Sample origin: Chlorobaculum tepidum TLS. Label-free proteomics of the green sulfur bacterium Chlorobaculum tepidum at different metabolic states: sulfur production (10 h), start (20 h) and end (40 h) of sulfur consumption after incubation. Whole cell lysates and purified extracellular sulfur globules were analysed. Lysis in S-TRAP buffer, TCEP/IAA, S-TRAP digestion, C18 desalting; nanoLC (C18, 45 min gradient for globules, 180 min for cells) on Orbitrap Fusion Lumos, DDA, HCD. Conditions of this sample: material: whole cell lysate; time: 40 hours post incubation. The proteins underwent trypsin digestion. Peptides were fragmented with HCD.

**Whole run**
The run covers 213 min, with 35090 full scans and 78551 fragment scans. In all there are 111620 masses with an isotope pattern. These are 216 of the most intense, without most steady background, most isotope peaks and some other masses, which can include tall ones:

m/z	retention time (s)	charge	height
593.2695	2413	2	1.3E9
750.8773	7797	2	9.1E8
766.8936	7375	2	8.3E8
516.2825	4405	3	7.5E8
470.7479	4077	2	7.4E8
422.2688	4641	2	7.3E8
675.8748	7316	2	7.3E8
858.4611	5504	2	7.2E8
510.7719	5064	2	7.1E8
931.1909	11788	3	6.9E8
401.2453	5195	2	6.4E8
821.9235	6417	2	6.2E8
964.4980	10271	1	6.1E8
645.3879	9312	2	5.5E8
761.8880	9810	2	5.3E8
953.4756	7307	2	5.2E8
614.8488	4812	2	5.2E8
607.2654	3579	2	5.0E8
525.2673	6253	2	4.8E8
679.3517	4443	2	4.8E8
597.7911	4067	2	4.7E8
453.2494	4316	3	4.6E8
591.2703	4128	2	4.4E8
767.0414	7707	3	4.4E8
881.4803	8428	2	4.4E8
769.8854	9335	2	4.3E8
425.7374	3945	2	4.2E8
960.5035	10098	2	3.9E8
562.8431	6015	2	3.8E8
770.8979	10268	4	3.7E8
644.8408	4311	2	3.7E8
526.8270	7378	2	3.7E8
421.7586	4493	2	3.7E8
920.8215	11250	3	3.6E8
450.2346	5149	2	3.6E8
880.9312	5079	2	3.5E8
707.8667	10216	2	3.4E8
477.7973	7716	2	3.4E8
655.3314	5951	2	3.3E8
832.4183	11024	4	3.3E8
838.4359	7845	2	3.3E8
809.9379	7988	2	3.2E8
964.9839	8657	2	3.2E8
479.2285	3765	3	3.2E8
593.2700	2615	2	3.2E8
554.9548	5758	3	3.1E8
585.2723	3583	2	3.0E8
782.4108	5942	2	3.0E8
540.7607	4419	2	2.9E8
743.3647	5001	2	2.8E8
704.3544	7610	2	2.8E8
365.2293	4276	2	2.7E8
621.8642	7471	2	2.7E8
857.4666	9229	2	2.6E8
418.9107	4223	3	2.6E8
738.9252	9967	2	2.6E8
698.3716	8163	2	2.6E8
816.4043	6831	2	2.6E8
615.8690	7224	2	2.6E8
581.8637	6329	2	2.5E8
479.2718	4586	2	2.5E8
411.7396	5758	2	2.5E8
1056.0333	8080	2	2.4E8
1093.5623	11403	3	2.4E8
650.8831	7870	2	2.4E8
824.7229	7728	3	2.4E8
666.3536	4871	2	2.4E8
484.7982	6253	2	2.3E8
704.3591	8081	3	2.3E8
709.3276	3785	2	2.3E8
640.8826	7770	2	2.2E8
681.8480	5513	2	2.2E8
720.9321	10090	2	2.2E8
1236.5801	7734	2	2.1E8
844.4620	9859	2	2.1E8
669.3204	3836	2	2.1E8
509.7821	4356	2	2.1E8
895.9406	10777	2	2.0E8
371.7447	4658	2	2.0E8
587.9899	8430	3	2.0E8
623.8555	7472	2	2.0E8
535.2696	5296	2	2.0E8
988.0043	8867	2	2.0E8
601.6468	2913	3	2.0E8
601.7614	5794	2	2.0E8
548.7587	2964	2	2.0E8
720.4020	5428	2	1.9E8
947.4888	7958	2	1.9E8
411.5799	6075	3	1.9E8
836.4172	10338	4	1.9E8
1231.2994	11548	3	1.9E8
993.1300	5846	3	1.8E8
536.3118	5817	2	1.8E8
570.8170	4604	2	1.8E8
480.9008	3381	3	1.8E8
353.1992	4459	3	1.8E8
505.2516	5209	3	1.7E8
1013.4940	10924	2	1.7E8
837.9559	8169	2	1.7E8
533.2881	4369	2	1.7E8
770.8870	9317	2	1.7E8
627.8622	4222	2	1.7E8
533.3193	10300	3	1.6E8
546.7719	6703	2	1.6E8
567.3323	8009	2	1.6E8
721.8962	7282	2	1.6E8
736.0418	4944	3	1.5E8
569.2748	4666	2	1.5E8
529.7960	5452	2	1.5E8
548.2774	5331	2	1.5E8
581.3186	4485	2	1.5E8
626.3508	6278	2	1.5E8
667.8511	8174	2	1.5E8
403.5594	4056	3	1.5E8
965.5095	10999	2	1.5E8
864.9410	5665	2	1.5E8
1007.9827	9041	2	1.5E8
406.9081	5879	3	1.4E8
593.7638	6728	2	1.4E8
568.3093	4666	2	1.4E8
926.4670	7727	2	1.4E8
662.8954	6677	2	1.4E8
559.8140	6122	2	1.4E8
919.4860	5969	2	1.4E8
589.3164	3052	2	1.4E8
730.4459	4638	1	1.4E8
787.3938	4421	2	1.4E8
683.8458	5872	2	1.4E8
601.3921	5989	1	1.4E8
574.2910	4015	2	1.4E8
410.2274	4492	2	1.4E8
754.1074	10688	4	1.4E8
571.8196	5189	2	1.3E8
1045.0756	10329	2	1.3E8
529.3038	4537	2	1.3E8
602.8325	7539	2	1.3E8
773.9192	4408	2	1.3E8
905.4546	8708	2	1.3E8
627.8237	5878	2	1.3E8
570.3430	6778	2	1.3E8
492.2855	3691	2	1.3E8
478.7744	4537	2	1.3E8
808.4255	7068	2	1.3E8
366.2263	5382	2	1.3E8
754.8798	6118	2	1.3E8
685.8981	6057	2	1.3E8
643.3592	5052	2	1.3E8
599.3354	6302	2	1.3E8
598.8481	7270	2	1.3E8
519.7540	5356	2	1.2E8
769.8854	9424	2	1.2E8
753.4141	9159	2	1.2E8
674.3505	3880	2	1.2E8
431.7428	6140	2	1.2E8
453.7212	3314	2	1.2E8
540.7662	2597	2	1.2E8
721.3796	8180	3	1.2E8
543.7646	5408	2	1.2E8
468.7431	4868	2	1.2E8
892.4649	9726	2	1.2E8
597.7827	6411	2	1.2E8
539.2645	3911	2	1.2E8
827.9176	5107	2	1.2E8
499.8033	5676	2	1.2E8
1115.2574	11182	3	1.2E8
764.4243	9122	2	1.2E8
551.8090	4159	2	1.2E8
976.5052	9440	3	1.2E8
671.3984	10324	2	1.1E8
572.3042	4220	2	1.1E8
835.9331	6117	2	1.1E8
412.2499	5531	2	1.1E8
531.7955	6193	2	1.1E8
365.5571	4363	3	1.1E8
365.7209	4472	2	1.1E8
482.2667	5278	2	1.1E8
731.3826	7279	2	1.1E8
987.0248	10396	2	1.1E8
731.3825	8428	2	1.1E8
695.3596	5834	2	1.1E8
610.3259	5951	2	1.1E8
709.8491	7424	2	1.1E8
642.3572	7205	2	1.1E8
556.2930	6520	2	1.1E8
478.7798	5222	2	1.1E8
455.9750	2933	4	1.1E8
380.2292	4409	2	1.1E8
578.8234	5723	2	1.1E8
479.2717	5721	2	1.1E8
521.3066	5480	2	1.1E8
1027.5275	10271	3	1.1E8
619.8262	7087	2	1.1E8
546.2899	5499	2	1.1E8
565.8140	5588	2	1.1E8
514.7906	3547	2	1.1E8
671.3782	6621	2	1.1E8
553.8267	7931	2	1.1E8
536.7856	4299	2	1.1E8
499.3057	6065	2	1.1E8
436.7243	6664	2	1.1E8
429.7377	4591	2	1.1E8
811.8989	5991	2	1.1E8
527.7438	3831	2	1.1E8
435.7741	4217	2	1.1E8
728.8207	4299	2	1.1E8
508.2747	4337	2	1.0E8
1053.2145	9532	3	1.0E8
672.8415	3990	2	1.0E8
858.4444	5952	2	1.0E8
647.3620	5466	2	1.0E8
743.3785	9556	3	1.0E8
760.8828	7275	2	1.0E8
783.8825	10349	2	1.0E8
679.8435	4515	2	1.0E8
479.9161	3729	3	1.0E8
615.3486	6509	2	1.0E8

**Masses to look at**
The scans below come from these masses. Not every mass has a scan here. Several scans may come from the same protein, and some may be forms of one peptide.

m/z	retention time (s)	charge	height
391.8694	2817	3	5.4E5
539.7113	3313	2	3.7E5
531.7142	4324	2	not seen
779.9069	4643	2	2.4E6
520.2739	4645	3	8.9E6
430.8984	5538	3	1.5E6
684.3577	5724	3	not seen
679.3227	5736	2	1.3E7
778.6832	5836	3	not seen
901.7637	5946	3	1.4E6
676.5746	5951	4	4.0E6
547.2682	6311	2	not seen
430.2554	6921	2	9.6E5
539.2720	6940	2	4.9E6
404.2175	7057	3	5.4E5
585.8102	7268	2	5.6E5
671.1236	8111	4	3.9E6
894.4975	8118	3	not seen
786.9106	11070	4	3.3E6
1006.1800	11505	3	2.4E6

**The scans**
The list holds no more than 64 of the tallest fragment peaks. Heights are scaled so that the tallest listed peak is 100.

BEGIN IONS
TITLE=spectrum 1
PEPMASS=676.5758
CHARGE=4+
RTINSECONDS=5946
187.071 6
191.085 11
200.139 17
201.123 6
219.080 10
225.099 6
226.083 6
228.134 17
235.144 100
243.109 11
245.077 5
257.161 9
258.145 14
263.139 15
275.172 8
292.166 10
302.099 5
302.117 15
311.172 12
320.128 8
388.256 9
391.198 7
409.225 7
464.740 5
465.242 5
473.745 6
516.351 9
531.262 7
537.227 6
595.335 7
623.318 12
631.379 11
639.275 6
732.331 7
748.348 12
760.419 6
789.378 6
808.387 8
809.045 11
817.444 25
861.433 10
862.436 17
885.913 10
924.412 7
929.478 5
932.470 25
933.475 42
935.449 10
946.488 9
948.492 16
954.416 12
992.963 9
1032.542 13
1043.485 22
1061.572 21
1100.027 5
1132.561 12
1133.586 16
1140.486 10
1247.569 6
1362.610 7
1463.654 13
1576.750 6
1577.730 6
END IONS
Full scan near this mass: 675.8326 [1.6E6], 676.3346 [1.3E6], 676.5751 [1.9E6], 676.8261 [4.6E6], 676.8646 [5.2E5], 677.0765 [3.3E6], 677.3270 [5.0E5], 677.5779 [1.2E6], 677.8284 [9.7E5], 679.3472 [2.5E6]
Fragment annotation:
- y2 +QK, 275.172
- y3 +I, 388.256
- y4 +K, 516.351
- y5 +D, 631.379
- y6 +E, 760.419
- y7 +G, 817.444
- y7^2+, 409.225
- y8 +E, 946.488
- y8^2+, 473.745
- y9^2+ +D, 531.262
- y10 +A, 1132.561
- y11 +D, 1247.569
- y12 +D, 1362.610
- y13 +T, 1463.654
- y13^2+, 732.331
- y14 +L, 1576.750
- y16^2+ +GH, 885.913
- y17^2+ +V, 935.449
- y18^2+ +D, 992.963
- y19^2+ +T, 1043.485
- y20^2+ +I, 1100.027
- b2 +YV, 263.139
- b3 +Q, 391.198
- b8, 933.475
- y2-H2O, 257.161
- y2-NH3, 258.145
- y8-H2O^2+, 464.740
- a2, 235.144
- internal-DA, 187.071
- internal-VQ-CO, 200.139
- internal-VQ, 228.134
- internal-QN, 243.109
- internal-DE, 245.077
- internal-DDA, 302.099
- y8-H2O^2+ isotope, 465.242
Potential peptides:
1. YVQNITDVGHLTDDADEGEDKIQK: 99%
From: Cysteine--tRNA ligase (cysS, Q8KAK2)
Looks chimeric with: SMTVALDDETIR/2 at m/z 675.83, with b2 219.080, b3 320.128, y6 748.348, y7 861.433, y8 932.470

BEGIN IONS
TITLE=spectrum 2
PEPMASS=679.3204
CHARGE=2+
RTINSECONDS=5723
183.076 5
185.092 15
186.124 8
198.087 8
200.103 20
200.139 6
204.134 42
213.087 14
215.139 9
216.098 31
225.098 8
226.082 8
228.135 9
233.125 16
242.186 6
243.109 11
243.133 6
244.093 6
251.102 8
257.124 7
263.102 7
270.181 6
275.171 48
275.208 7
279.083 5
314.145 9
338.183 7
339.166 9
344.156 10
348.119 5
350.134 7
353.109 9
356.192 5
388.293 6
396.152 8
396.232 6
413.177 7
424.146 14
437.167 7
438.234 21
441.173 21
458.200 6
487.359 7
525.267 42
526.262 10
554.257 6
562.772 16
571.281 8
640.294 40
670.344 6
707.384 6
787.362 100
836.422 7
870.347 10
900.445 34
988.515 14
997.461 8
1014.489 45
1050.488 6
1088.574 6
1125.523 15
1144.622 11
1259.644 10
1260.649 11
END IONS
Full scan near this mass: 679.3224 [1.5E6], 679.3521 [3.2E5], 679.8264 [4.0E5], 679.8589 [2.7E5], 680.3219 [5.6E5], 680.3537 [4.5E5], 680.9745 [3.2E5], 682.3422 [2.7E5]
Fragment annotation:
- y2 +GK, 204.134
- y3 +A, 275.171
- y4 +Y, 438.234
- y5 +S, 525.267
- y6 +D, 640.294
- y7 +F, 787.362
- y8 +L, 900.445
- y9 +N, 1014.489
- b3 +SGA, 216.098
- b4 +Q, 344.156
- b5 +N, 458.200
- b6 +L, 571.281
- y2-H2O, 186.124
- y9-NH3, 997.461
- y10-NH3, 1125.523
- y10-H2O^2+, 562.772
- b3-H2O, 198.087
- b5-NH3, 441.173
- b6-NH3, 554.257
- internal-AQ, 200.103
- internal-NL-CO, 200.139
- internal-NL, 228.135
- internal-QN, 243.109
- internal-SY, 251.102
- internal-GAQ, 257.124
- internal-FD, 263.102
- internal-AQN, 314.145
- internal-FDS, 350.134
- internal-QNL, 356.192
- internal-DSYA, 437.167
Potential peptides:
1. SGAQNLFDSYAGK: 99%
From: Cysteine--tRNA ligase (cysS, Q8KAK2)

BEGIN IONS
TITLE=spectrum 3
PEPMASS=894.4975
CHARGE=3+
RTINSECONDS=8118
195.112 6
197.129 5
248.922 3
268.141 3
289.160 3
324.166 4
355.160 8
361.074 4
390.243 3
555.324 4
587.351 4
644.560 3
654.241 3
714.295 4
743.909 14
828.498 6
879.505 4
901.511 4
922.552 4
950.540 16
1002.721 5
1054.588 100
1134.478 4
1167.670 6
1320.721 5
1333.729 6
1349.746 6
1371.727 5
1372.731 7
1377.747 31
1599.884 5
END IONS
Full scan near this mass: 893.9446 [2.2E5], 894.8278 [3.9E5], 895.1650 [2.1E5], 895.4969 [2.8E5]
Fragment annotation:
- y5, 587.351
- y7 +QI, 828.498
- y9 +PE, 1054.588
- y10 +I, 1167.670
- b5, 555.324
- b8 +PNI, 879.505
- b9 +A, 950.540
- b13, 1320.721
- b14 +G, 1377.747
- a9, 922.552
- a14, 1349.746
- internal-PEQ, 355.160
Potential peptides:
1. LGVERPNIAPTATGHIPEQIALVER: 90%
From: Cysteine--tRNA ligase (cysS, Q8KAK2)

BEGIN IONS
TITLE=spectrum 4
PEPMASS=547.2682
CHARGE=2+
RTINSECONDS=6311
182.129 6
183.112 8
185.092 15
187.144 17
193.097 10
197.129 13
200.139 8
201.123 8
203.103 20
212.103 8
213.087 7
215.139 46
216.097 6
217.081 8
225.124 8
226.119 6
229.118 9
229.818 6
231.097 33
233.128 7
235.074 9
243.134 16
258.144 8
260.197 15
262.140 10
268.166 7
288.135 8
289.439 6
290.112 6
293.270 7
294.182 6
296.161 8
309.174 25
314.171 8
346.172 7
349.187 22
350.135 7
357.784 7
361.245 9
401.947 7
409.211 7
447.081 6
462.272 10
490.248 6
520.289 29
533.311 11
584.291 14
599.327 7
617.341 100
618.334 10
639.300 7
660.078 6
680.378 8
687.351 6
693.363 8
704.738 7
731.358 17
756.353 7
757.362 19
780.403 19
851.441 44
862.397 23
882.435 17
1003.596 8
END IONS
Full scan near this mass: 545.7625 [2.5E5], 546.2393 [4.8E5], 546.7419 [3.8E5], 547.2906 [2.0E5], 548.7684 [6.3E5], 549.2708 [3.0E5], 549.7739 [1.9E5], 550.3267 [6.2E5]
Fragment annotation:
- y2 +W[+15.9949]K, 349.187
- y3 +L, 462.272
- y4 +A, 533.311
- y5 +F, 680.378
- y7 +SD, 882.435
- y8^2+ +P, 490.248
- b2 +NP, 212.103
Potential peptides:
1. NPSDFALW[+15.9949]K: 40%
2. something unlisted: 60%
From: Cysteine--tRNA ligase (cysS, Q8KAK2), if the peptide is right

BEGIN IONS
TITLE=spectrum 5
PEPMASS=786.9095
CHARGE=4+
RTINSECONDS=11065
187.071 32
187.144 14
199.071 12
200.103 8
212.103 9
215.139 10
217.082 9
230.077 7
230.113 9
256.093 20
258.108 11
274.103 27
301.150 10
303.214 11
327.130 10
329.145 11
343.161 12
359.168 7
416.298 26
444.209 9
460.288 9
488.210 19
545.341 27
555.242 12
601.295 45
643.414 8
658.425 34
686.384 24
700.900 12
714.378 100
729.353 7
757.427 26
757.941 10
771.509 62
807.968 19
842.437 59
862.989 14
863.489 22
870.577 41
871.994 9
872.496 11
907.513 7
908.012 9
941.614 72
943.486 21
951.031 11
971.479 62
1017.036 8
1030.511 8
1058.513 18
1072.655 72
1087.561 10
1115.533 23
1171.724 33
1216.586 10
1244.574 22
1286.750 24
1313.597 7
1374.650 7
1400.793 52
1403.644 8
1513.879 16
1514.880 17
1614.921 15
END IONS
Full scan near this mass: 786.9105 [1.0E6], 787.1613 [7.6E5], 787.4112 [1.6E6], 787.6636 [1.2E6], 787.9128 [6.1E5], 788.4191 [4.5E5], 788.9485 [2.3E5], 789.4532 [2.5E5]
Fragment annotation:
- y2 +RK, 303.214
- y3 +L, 416.298
- y4 +E, 545.341
- y5 +L, 658.425
- y6 +L, 771.509
- y7 +V, 870.577
- y8 +A, 941.614
- y9 +M, 1072.655
- y10 +V, 1171.724
- y11 +D, 1286.750
- y12 +N, 1400.793
- y12^2+, 700.900
- y13 +L, 1513.879
- y14 +T, 1614.921
- y14^2+, 807.968
- y15^2+ +Q, 871.994
- y16^2+ +A, 907.513
- y17^2+ +S, 951.031
- b3 +SRD, 359.168
- b4 +E, 488.210
- b5 +L, 601.295
- b5^2+, 301.150
- b6 +L, 714.378
- b8 +AG, 842.437
- b9 +E, 971.479
- b10 +S, 1058.513
- b11 +G, 1115.533
- b12 +E, 1244.574
- y15-H2O^2+, 862.989
- y15-NH3^2+, 863.489
- b13-H2O, 1313.597
- a6, 686.384
- a9, 943.486
- a10, 1030.511
- a12, 1216.586
- internal-GE, 187.071
- internal-TL-CO, 187.144
- internal-ES-H2O, 199.071
- internal-AQ, 200.103
- internal-QT-H2O, 212.103
- internal-TL, 215.139
- internal-ES, 217.082
- internal-ND, 230.077
- internal-QT, 230.113
- internal-GES-H2O, 256.093
- internal-AGE, 258.108
- internal-GES, 274.103
- internal-NDV, 329.145
- internal-LND, 343.161
- internal-TLND, 444.209
- y15^2+ isotope, 872.496
- y16^2+ isotope, 908.012
- y13 isotope, 1514.880
Potential peptides:
1. SRDELLAGESGESAQTLNDVMAVLLELRK: 99%
From: Cysteine--tRNA ligase (cysS, Q8KAK2)

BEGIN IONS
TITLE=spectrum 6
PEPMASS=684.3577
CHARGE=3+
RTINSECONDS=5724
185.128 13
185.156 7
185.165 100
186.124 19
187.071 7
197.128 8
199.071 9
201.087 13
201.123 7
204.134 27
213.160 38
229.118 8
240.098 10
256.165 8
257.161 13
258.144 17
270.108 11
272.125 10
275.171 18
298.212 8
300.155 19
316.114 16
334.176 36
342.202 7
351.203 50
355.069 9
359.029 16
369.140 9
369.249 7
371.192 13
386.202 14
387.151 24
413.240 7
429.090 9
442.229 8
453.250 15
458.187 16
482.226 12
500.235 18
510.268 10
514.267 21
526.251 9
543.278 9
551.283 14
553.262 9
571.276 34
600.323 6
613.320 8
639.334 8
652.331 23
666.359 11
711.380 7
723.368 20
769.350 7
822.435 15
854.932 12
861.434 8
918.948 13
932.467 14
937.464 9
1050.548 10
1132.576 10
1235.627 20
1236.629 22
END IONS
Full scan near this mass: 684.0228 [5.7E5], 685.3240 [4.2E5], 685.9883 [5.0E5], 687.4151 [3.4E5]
Fragment annotation:
- y2 +QK, 275.171
- y4 +FE, 551.283
- y5 +T, 652.331
- y6 +A, 723.368
- y7 +V, 822.435
- y8 +D, 937.464
- y9 +L, 1050.548
- y11 +GQ, 1235.627
- y17^2+, 918.948
- b2 +LV, 213.160
- b3 +E, 342.202
- y2-H2O, 257.161
- y2-NH3, 258.144
- y3-H2O, 386.202
- a2, 185.165
- y11 isotope, 1236.629
Potential peptides:
1. LVESAEGKGQLDVATFEQK with an M+2 precursor: 99%
From: Cysteine--tRNA ligase (cysS, Q8KAK2)

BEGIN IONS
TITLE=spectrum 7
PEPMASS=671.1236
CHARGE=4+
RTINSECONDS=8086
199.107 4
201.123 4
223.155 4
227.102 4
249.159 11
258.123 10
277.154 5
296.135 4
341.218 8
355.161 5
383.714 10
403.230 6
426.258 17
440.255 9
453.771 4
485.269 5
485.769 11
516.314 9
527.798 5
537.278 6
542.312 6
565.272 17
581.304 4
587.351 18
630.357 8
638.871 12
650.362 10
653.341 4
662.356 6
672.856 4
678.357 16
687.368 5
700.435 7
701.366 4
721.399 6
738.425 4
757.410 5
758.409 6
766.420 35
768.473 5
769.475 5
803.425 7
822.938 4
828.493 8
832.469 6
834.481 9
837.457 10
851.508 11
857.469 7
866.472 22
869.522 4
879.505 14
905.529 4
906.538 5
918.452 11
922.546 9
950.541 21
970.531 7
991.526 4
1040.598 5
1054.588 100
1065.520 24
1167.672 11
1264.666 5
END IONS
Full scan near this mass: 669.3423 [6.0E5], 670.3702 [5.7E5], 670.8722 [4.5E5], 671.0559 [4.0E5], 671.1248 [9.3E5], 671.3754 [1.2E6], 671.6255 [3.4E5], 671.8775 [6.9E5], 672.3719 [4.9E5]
The same neutral mass as scan 3, in a different charge state. The peaks in common include that scan's b8, b9, y5, y7, y9 and y10.
Fragment annotation:
- y3 +VER, 403.230
- y4 +L, 516.314
- y5 +A, 587.351
- y6 +I, 700.435
- y7 +Q, 828.493
- y9 +PE, 1054.588
- y9^2+, 527.798
- y10 +I, 1167.672
- y16^2+, 866.472
- b7, 766.420
- b7^2+, 383.714
- b8 +I, 879.505
- b8^2+, 440.255
- b9 +A, 950.541
- b19^2+, 991.526
- y16-H2O^2+, 857.469
- a7, 738.425
- a8, 851.508
- a9, 922.546
- internal-PT, 199.107
- internal-PE, 227.102
- internal-TGH, 296.135
- internal-PEQ, 355.161
- internal-PTATGH, 565.272
Potential peptides:
1. LGVERPNIAPTATGHIPEQIALVER: 90%
From: Cysteine--tRNA ligase (cysS, Q8KAK2)

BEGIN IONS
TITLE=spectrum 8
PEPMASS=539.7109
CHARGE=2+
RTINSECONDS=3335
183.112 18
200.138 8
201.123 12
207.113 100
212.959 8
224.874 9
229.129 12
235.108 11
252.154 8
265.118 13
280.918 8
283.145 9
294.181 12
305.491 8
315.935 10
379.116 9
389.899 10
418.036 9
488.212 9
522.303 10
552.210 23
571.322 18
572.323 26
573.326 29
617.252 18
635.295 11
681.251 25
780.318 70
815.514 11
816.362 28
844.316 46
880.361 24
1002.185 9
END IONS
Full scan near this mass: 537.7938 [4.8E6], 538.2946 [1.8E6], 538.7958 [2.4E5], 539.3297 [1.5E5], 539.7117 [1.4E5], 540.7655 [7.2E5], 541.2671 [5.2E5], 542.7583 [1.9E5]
Fragment annotation:
- y4, 552.210
- y5 +E, 681.251
- y6 +Y, 844.316
- b2 +SF, 235.108
- y4-CH4SO, 488.212
- y5-CH4SO, 617.252
- y6-CH4SO, 780.318
- a2, 207.113
Potential peptides:
1. SFYEDM[+15.9949]DR: 90%
From: Cysteine--tRNA ligase (cysS, Q8KAK2)

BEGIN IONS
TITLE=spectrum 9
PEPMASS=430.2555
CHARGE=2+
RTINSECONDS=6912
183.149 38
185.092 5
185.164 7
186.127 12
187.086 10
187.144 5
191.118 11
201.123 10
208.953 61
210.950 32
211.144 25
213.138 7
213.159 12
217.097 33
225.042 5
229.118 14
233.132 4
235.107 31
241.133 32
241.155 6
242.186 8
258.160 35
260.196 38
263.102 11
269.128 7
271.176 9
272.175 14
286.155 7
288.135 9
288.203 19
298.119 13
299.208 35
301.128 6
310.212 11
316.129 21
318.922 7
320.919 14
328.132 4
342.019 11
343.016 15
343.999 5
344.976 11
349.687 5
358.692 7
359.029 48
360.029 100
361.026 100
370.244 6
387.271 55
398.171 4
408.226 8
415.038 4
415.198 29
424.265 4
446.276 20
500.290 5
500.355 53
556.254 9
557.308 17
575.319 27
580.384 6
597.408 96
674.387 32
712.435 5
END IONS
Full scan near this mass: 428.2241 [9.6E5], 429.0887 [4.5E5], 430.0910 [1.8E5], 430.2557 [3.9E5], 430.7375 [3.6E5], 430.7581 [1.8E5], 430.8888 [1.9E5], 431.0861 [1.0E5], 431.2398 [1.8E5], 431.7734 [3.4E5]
Fragment annotation:
- y2 +IR, 288.203
- y3 +V, 387.271
- y4 +L, 500.355
- y5 +P, 597.408
- y5^2+, 299.208
- y6 +D, 712.435
- b2 +FD, 263.102
- y2-NH3, 271.176
- y3-NH3, 370.244
- y5-NH3, 580.384
- a2, 235.107
- internal-PLV, 310.212
Potential peptides:
1. FDPLVIR: 99%
From: Cysteine--tRNA ligase (cysS, Q8KAK2)

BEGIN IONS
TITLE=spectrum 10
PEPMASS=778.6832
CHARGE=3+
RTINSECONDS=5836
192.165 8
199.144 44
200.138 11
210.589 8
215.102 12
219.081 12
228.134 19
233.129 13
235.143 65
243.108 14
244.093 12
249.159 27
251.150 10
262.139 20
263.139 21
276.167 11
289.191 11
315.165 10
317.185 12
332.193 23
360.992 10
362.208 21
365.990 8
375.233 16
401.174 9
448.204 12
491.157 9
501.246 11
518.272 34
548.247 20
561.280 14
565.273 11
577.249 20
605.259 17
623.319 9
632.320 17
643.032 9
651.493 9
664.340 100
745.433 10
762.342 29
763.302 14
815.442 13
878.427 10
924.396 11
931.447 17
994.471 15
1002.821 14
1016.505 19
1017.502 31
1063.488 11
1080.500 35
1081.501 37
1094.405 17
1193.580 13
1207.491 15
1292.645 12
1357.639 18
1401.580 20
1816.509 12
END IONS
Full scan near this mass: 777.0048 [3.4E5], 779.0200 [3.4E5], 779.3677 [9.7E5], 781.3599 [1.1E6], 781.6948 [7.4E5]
Against scan 1, this peptide measures about 369.25 Da lighter. Shared peaks include scan 1's b2. Moved by the same mass: that scan's y5 to 262.139 (y2 here), y7 to 448.204 (y4 here), y8 to 577.249 (y5 here), y10 to 763.302 (y7 here), y13 to 1094.405 (y10 here).
Fragment annotation:
- y2 +DK, 262.139
- y4 +GE, 448.204
- y5 +E, 577.249
- y7 +AD, 763.302
- y10 +TDD, 1094.405
- y11 +L, 1207.491
- y13 +GH, 1401.580
- b2 +YV, 263.139
- a2, 235.143
Potential peptides:
1. YVQNITDVGHLTDDADEGEDK: 90%
From: Cysteine--tRNA ligase (cysS, Q8KAK2)
Looks chimeric with: VVYLSDGEM[+15.9949]AVVTR/2 at m/z 777.89, with b2 199.144, y2 276.167, b3 362.208, y3 375.233, y10 1080.500, y11 1193.580

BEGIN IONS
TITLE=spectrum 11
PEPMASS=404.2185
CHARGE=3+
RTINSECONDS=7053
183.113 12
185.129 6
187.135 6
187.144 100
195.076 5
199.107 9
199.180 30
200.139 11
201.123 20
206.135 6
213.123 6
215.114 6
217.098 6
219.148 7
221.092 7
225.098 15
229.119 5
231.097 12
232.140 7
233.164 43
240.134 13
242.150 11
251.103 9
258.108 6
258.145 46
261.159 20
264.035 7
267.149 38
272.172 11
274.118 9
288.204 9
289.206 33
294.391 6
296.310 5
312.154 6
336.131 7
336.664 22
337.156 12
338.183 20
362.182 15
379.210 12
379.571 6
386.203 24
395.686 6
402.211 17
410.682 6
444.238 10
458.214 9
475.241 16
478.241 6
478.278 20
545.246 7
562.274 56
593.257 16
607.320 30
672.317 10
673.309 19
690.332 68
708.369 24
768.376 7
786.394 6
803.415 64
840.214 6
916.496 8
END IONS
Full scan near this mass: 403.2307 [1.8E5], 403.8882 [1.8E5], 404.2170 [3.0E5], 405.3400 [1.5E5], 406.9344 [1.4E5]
Fragment annotation:
- y2 +YR, 338.183
- y3 +H, 475.241
- y4 +S, 562.274
- y5 +Q, 690.332
- y6 +L, 803.415
- y6^2+, 402.211
- y7 +I, 916.496
- y3-NH3, 458.214
- y4-NH3, 545.246
- y5-H2O, 672.317
- y5-NH3, 673.309
- y5-H2O^2+, 336.664
- y5-NH3^2+, 337.156
- y6-NH3, 786.394
- a2, 267.149
Potential peptides:
1. FFILQSHYR: 99%
From: Cysteine--tRNA ligase (cysS, Q8KAK2)

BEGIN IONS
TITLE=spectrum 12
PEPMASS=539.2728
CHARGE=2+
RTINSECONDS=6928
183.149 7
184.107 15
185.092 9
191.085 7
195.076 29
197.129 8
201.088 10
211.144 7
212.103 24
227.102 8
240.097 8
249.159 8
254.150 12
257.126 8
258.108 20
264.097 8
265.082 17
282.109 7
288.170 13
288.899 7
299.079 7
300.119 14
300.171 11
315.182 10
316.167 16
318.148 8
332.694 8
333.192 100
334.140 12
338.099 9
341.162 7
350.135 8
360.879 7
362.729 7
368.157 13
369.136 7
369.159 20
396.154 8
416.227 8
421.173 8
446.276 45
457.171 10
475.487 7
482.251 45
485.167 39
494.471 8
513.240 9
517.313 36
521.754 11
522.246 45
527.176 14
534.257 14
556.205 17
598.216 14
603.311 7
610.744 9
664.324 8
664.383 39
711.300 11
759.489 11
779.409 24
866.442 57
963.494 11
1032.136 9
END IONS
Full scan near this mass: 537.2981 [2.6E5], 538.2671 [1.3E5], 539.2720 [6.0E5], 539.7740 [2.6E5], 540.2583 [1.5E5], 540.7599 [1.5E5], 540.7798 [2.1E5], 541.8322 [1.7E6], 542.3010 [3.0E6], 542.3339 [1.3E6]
Fragment annotation:
- y2 +WK, 333.192
- y3 +L, 446.276
- y4 +A, 517.313
- y5 +F, 664.383
- y5^2+, 332.694
- y6 +D, 779.409
- y7 +S, 866.442
- y8 +P, 963.494
- y8^2+, 482.251
- b2 +NP, 212.103
- y2-H2O, 315.182
- y2-NH3, 316.167
- b2-NH3, 195.076
- b3-NH3, 282.109
- b4-H2O, 396.154
- a2, 184.107
- internal-PS, 185.092
- internal-PSD, 300.119
- internal-LW, 300.171
- internal-DFA, 334.140
- internal-SDF, 350.135
- internal-SDFA, 421.173
Potential peptides:
1. NPSDFALWK: 99%
From: Cysteine--tRNA ligase (cysS, Q8KAK2)

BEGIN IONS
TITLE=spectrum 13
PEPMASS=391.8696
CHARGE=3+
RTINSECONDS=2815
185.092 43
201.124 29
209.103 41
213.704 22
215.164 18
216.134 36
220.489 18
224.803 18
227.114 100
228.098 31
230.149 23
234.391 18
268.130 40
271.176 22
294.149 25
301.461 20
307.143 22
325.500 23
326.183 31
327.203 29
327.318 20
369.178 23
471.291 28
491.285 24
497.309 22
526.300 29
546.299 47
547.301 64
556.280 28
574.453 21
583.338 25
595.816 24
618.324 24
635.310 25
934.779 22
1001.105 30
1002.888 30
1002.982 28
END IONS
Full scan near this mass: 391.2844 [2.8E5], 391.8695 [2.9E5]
Fragment annotation: -
Potential peptides: no reliable match

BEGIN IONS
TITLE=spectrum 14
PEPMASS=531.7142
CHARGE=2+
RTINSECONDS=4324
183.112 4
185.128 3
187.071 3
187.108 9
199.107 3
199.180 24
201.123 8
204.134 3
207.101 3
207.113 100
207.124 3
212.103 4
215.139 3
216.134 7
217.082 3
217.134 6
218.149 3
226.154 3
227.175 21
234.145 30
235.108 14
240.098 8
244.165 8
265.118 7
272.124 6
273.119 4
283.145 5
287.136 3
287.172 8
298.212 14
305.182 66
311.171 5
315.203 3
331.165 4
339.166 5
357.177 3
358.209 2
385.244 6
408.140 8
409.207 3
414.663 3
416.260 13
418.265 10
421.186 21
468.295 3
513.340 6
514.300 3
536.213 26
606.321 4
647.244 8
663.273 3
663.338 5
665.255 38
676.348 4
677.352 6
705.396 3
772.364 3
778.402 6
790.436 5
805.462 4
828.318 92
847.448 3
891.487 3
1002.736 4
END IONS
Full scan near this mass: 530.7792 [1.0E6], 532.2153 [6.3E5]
Against scan 8, the neutral mass is about 15.99 Da lighter. Recurring here: scan 8's b2. Shifted by that mass: scan 8's y4 to 536.213, y5 to 665.255, y6 to 828.318.
Fragment annotation:
- y3 +MDR, 421.186
- y4 +D, 536.213
- y5 +E, 665.255
- y6 +Y, 828.318
- y6^2+, 414.663
- b2 +SF, 235.108
- y2-NH3, 273.119
- y5-H2O, 647.244
- a2, 207.113
- internal-YED, 408.140
Potential peptides:
1. SFYEDMDR: 99%
From: Cysteine--tRNA ligase (cysS, Q8KAK2)

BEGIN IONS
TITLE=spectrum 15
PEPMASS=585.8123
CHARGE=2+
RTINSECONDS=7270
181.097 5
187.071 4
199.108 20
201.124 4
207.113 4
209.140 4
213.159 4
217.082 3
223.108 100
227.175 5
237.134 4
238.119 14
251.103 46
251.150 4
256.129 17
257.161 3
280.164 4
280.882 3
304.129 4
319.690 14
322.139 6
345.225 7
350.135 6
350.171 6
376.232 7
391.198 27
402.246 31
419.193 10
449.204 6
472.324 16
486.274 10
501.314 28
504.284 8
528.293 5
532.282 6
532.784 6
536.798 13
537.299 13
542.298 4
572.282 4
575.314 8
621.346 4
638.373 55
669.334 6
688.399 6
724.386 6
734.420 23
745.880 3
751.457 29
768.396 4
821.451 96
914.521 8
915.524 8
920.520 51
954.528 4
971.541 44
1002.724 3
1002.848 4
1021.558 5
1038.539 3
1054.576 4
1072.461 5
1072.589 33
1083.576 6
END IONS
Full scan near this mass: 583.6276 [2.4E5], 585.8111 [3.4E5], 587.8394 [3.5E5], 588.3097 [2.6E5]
Fragment annotation:
- y4, 472.324
- y6 +FD, 734.420
- y7 +S, 821.451
- y8 +V, 920.520
- y9 +Y, 1083.576
- y9^2+, 542.298
- b2 +SY, 251.103
- b3 +V, 350.171
- y2-NH3, 257.161
- b4-H2O, 419.193
- a2, 223.108
- internal-SFD, 350.135
- internal-VSFD, 449.204
Potential peptides:
1. SYVSFDVVVR: 99%
From: Cysteine--tRNA ligase (cysS, Q8KAK2)

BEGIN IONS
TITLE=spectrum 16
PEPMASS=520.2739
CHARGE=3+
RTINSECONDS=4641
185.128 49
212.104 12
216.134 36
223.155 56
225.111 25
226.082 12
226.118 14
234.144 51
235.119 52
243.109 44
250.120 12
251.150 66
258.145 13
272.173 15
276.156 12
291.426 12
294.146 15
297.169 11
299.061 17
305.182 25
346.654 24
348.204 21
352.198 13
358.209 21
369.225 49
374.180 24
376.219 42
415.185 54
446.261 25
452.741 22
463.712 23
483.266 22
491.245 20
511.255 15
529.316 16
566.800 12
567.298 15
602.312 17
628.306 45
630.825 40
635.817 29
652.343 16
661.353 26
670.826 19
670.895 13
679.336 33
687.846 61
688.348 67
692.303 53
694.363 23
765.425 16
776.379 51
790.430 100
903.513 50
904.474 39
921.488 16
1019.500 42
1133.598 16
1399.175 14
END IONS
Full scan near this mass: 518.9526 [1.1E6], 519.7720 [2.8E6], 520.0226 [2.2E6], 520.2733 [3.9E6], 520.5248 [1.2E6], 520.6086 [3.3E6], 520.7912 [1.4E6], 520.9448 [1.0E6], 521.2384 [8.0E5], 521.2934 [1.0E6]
Fragment annotation:
- y2 +SK, 234.144
- y3 +A, 305.182
- y4 +A, 376.219
- y5 +D, 491.245
- y7 +GL, 661.353
- y8 +D, 776.379
- y9 +K, 904.474
- y9^2+, 452.741
- y10 +D, 1019.500
- y11^2+ +L, 566.800
- y12^2+ +A, 602.312
- y13^2+ +G, 630.825
- y14^2+ +N, 687.846
- b2 +AL, 185.128
- y2-H2O, 216.134
- y4-H2O, 358.209
- y14-NH3^2+, 679.336
- b8-H2O, 765.425
- internal-NGA, 243.109
- y11^2+ isotope, 567.298
- y14^2+ isotope, 688.348
Potential peptides:
1. ALNGALDKDGLDAASK: 99%
From: Cysteine--tRNA ligase (cysS, Q8KAK2)
Looks chimeric with: SKPSTM[+15.9949]SLVAHNLPNNPPR/4 at m/z 519.77, with y2 272.173, y3 369.225, y4 483.266, y6 694.363, y8 921.488

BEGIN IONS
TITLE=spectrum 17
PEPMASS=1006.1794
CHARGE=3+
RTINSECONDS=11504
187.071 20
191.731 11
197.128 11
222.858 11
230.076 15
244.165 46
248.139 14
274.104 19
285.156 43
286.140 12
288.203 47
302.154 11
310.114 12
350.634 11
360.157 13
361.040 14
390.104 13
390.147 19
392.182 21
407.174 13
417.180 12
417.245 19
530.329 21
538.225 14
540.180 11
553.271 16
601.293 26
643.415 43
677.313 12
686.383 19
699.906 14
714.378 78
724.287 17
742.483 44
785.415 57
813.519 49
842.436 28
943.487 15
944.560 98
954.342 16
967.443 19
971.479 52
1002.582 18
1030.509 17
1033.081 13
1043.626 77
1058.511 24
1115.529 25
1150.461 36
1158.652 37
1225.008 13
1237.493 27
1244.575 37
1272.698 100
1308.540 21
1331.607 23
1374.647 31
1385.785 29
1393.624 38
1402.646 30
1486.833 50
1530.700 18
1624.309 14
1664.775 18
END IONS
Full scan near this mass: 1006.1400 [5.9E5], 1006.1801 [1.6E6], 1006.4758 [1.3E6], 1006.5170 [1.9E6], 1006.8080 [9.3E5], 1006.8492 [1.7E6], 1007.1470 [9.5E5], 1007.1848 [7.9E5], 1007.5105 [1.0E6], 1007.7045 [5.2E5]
Against scan 5, this peptide measures about 128.09 Da lighter. The peaks in common include scan 5's b5, b6, b8, b9, b10, b11 and b12. Moved by the same mass: scan 5's y3 to 288.203 (y2 here), y4 to 417.245 (y3 here), y5 to 530.329 (y4 here), y6 to 643.415 (y5 here), y7 to 742.483 (y6 here).
Fragment annotation:
- y2 +LR, 288.203
- y3 +E, 417.245
- y4 +L, 530.329
- y5 +L, 643.415
- y6 +V, 742.483
- y7 +A, 813.519
- y8 +M, 944.560
- y9 +V, 1043.626
- y10 +D, 1158.652
- y11 +N, 1272.698
- y12 +L, 1385.785
- y13 +T, 1486.833
- b5, 601.293
- b6 +L, 714.378
- b7 +A, 785.415
- b8 +G, 842.436
- b9 +E, 971.479
- b10 +S, 1058.511
- b11 +G, 1115.529
- b12 +E, 1244.575
- b13 +S, 1331.607
- b14 +A, 1402.646
- b15 +Q, 1530.700
- a6, 686.383
- a9, 943.487
- a10, 1030.509
- a14, 1374.647
- internal-GE, 187.071
- internal-ND, 230.076
- internal-GES, 274.104
- internal-VMA, 302.154
- internal-DVMA, 417.180
Potential peptides:
1. SRDELLAGESGESAQTLNDVMAVLLELR: 99%
From: Cysteine--tRNA ligase (cysS, Q8KAK2)
Looks chimeric with: GVQFMLDAVIDYLASPVDDGEVEGHDPK/3 at m/z 1006.15, with y2 244.165, b3 285.156, y5 553.271, y9 967.443, y13 1393.624, y16 1664.775

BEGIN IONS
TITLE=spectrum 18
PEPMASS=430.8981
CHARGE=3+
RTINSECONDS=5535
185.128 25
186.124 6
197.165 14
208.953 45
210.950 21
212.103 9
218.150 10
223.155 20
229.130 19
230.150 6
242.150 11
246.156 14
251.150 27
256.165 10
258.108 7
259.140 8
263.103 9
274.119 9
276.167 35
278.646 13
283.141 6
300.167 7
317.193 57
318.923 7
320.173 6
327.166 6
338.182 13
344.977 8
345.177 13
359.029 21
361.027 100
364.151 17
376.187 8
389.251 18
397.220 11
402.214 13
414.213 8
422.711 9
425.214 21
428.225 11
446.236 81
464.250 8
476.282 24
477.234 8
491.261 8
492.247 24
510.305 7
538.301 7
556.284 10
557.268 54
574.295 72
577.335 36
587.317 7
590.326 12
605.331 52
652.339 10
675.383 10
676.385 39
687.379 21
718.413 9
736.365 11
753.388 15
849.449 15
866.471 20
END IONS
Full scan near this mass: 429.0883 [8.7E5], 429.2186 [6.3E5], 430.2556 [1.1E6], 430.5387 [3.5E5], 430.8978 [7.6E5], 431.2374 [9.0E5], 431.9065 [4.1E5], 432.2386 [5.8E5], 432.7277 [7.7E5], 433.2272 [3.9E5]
Fragment annotation:
- y2 +TR, 276.167
- y3 +L, 389.251
- y4 +S, 476.282
- y5 +N, 590.326
- y6 +Y, 753.388
- y7 +I, 866.471
- b4, 425.214
- b5 +I, 538.301
- y2-NH3, 259.140
- y3-H2O^2+, 186.124
- y6-NH3, 736.365
- y7-NH3, 849.449
- a4, 397.220
- a5, 510.305
Potential peptides:
1. SSLHIYNSLTR: 99%
From: Cysteine--tRNA ligase (cysS, Q8KAK2)
Looks chimeric with: KTDFILQEAAR/3 at m/z 431.24, with b2 230.150, y2 246.156, y3 317.193, b3 345.177, y4 446.236, b4 492.247, y5 574.295, b5 605.331, y6 687.379, b6 718.413

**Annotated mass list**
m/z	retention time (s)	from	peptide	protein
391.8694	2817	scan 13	unknown	-
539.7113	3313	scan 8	SFYEDM[+15.9949]DR	cysS
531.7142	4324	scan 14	SFYEDMDR	cysS
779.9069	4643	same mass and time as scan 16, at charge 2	ALNGALDKDGLDAASK	cysS
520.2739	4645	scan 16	ALNGALDKDGLDAASK	cysS
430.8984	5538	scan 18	SSLHIYNSLTR	cysS
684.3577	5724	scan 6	LVESAEGKGQLDVATFEQK with an M+2 precursor	cysS
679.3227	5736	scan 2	SGAQNLFDSYAGK	cysS
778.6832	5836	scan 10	YVQNITDVGHLTDDADEGEDK	cysS
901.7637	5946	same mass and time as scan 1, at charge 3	YVQNITDVGHLTDDADEGEDKIQK	cysS
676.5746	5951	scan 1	YVQNITDVGHLTDDADEGEDKIQK	cysS
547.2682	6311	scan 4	NPSDFALW[+15.9949]K (only a guess)	cysS, if the peptide is right
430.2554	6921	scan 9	FDPLVIR	cysS
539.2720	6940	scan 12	NPSDFALWK	cysS
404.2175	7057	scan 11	FFILQSHYR	cysS
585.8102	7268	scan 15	SYVSFDVVVR	cysS
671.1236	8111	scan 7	LGVERPNIAPTATGHIPEQIALVER	cysS
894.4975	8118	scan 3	LGVERPNIAPTATGHIPEQIALVER	cysS
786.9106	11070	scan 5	SRDELLAGESGESAQTLNDVMAVLLELRK	cysS
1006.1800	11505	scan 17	SRDELLAGESGESAQTLNDVMAVLLELR	cysS

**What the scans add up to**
- Scans 1, 2, 3, 5, 6, 7, 8, 9, 10, 11, 12, 14, 15, 16, 17 and 18: 14 peptides of Cysteine--tRNA ligase (cysS, Q8KAK2). These scans cover residues 2-12, 45-54, 69-92, 111-143, 193-201, 301-316, 343-361, 385-413 and 420-448 of its 487 residues. Scan 4 may belong here too.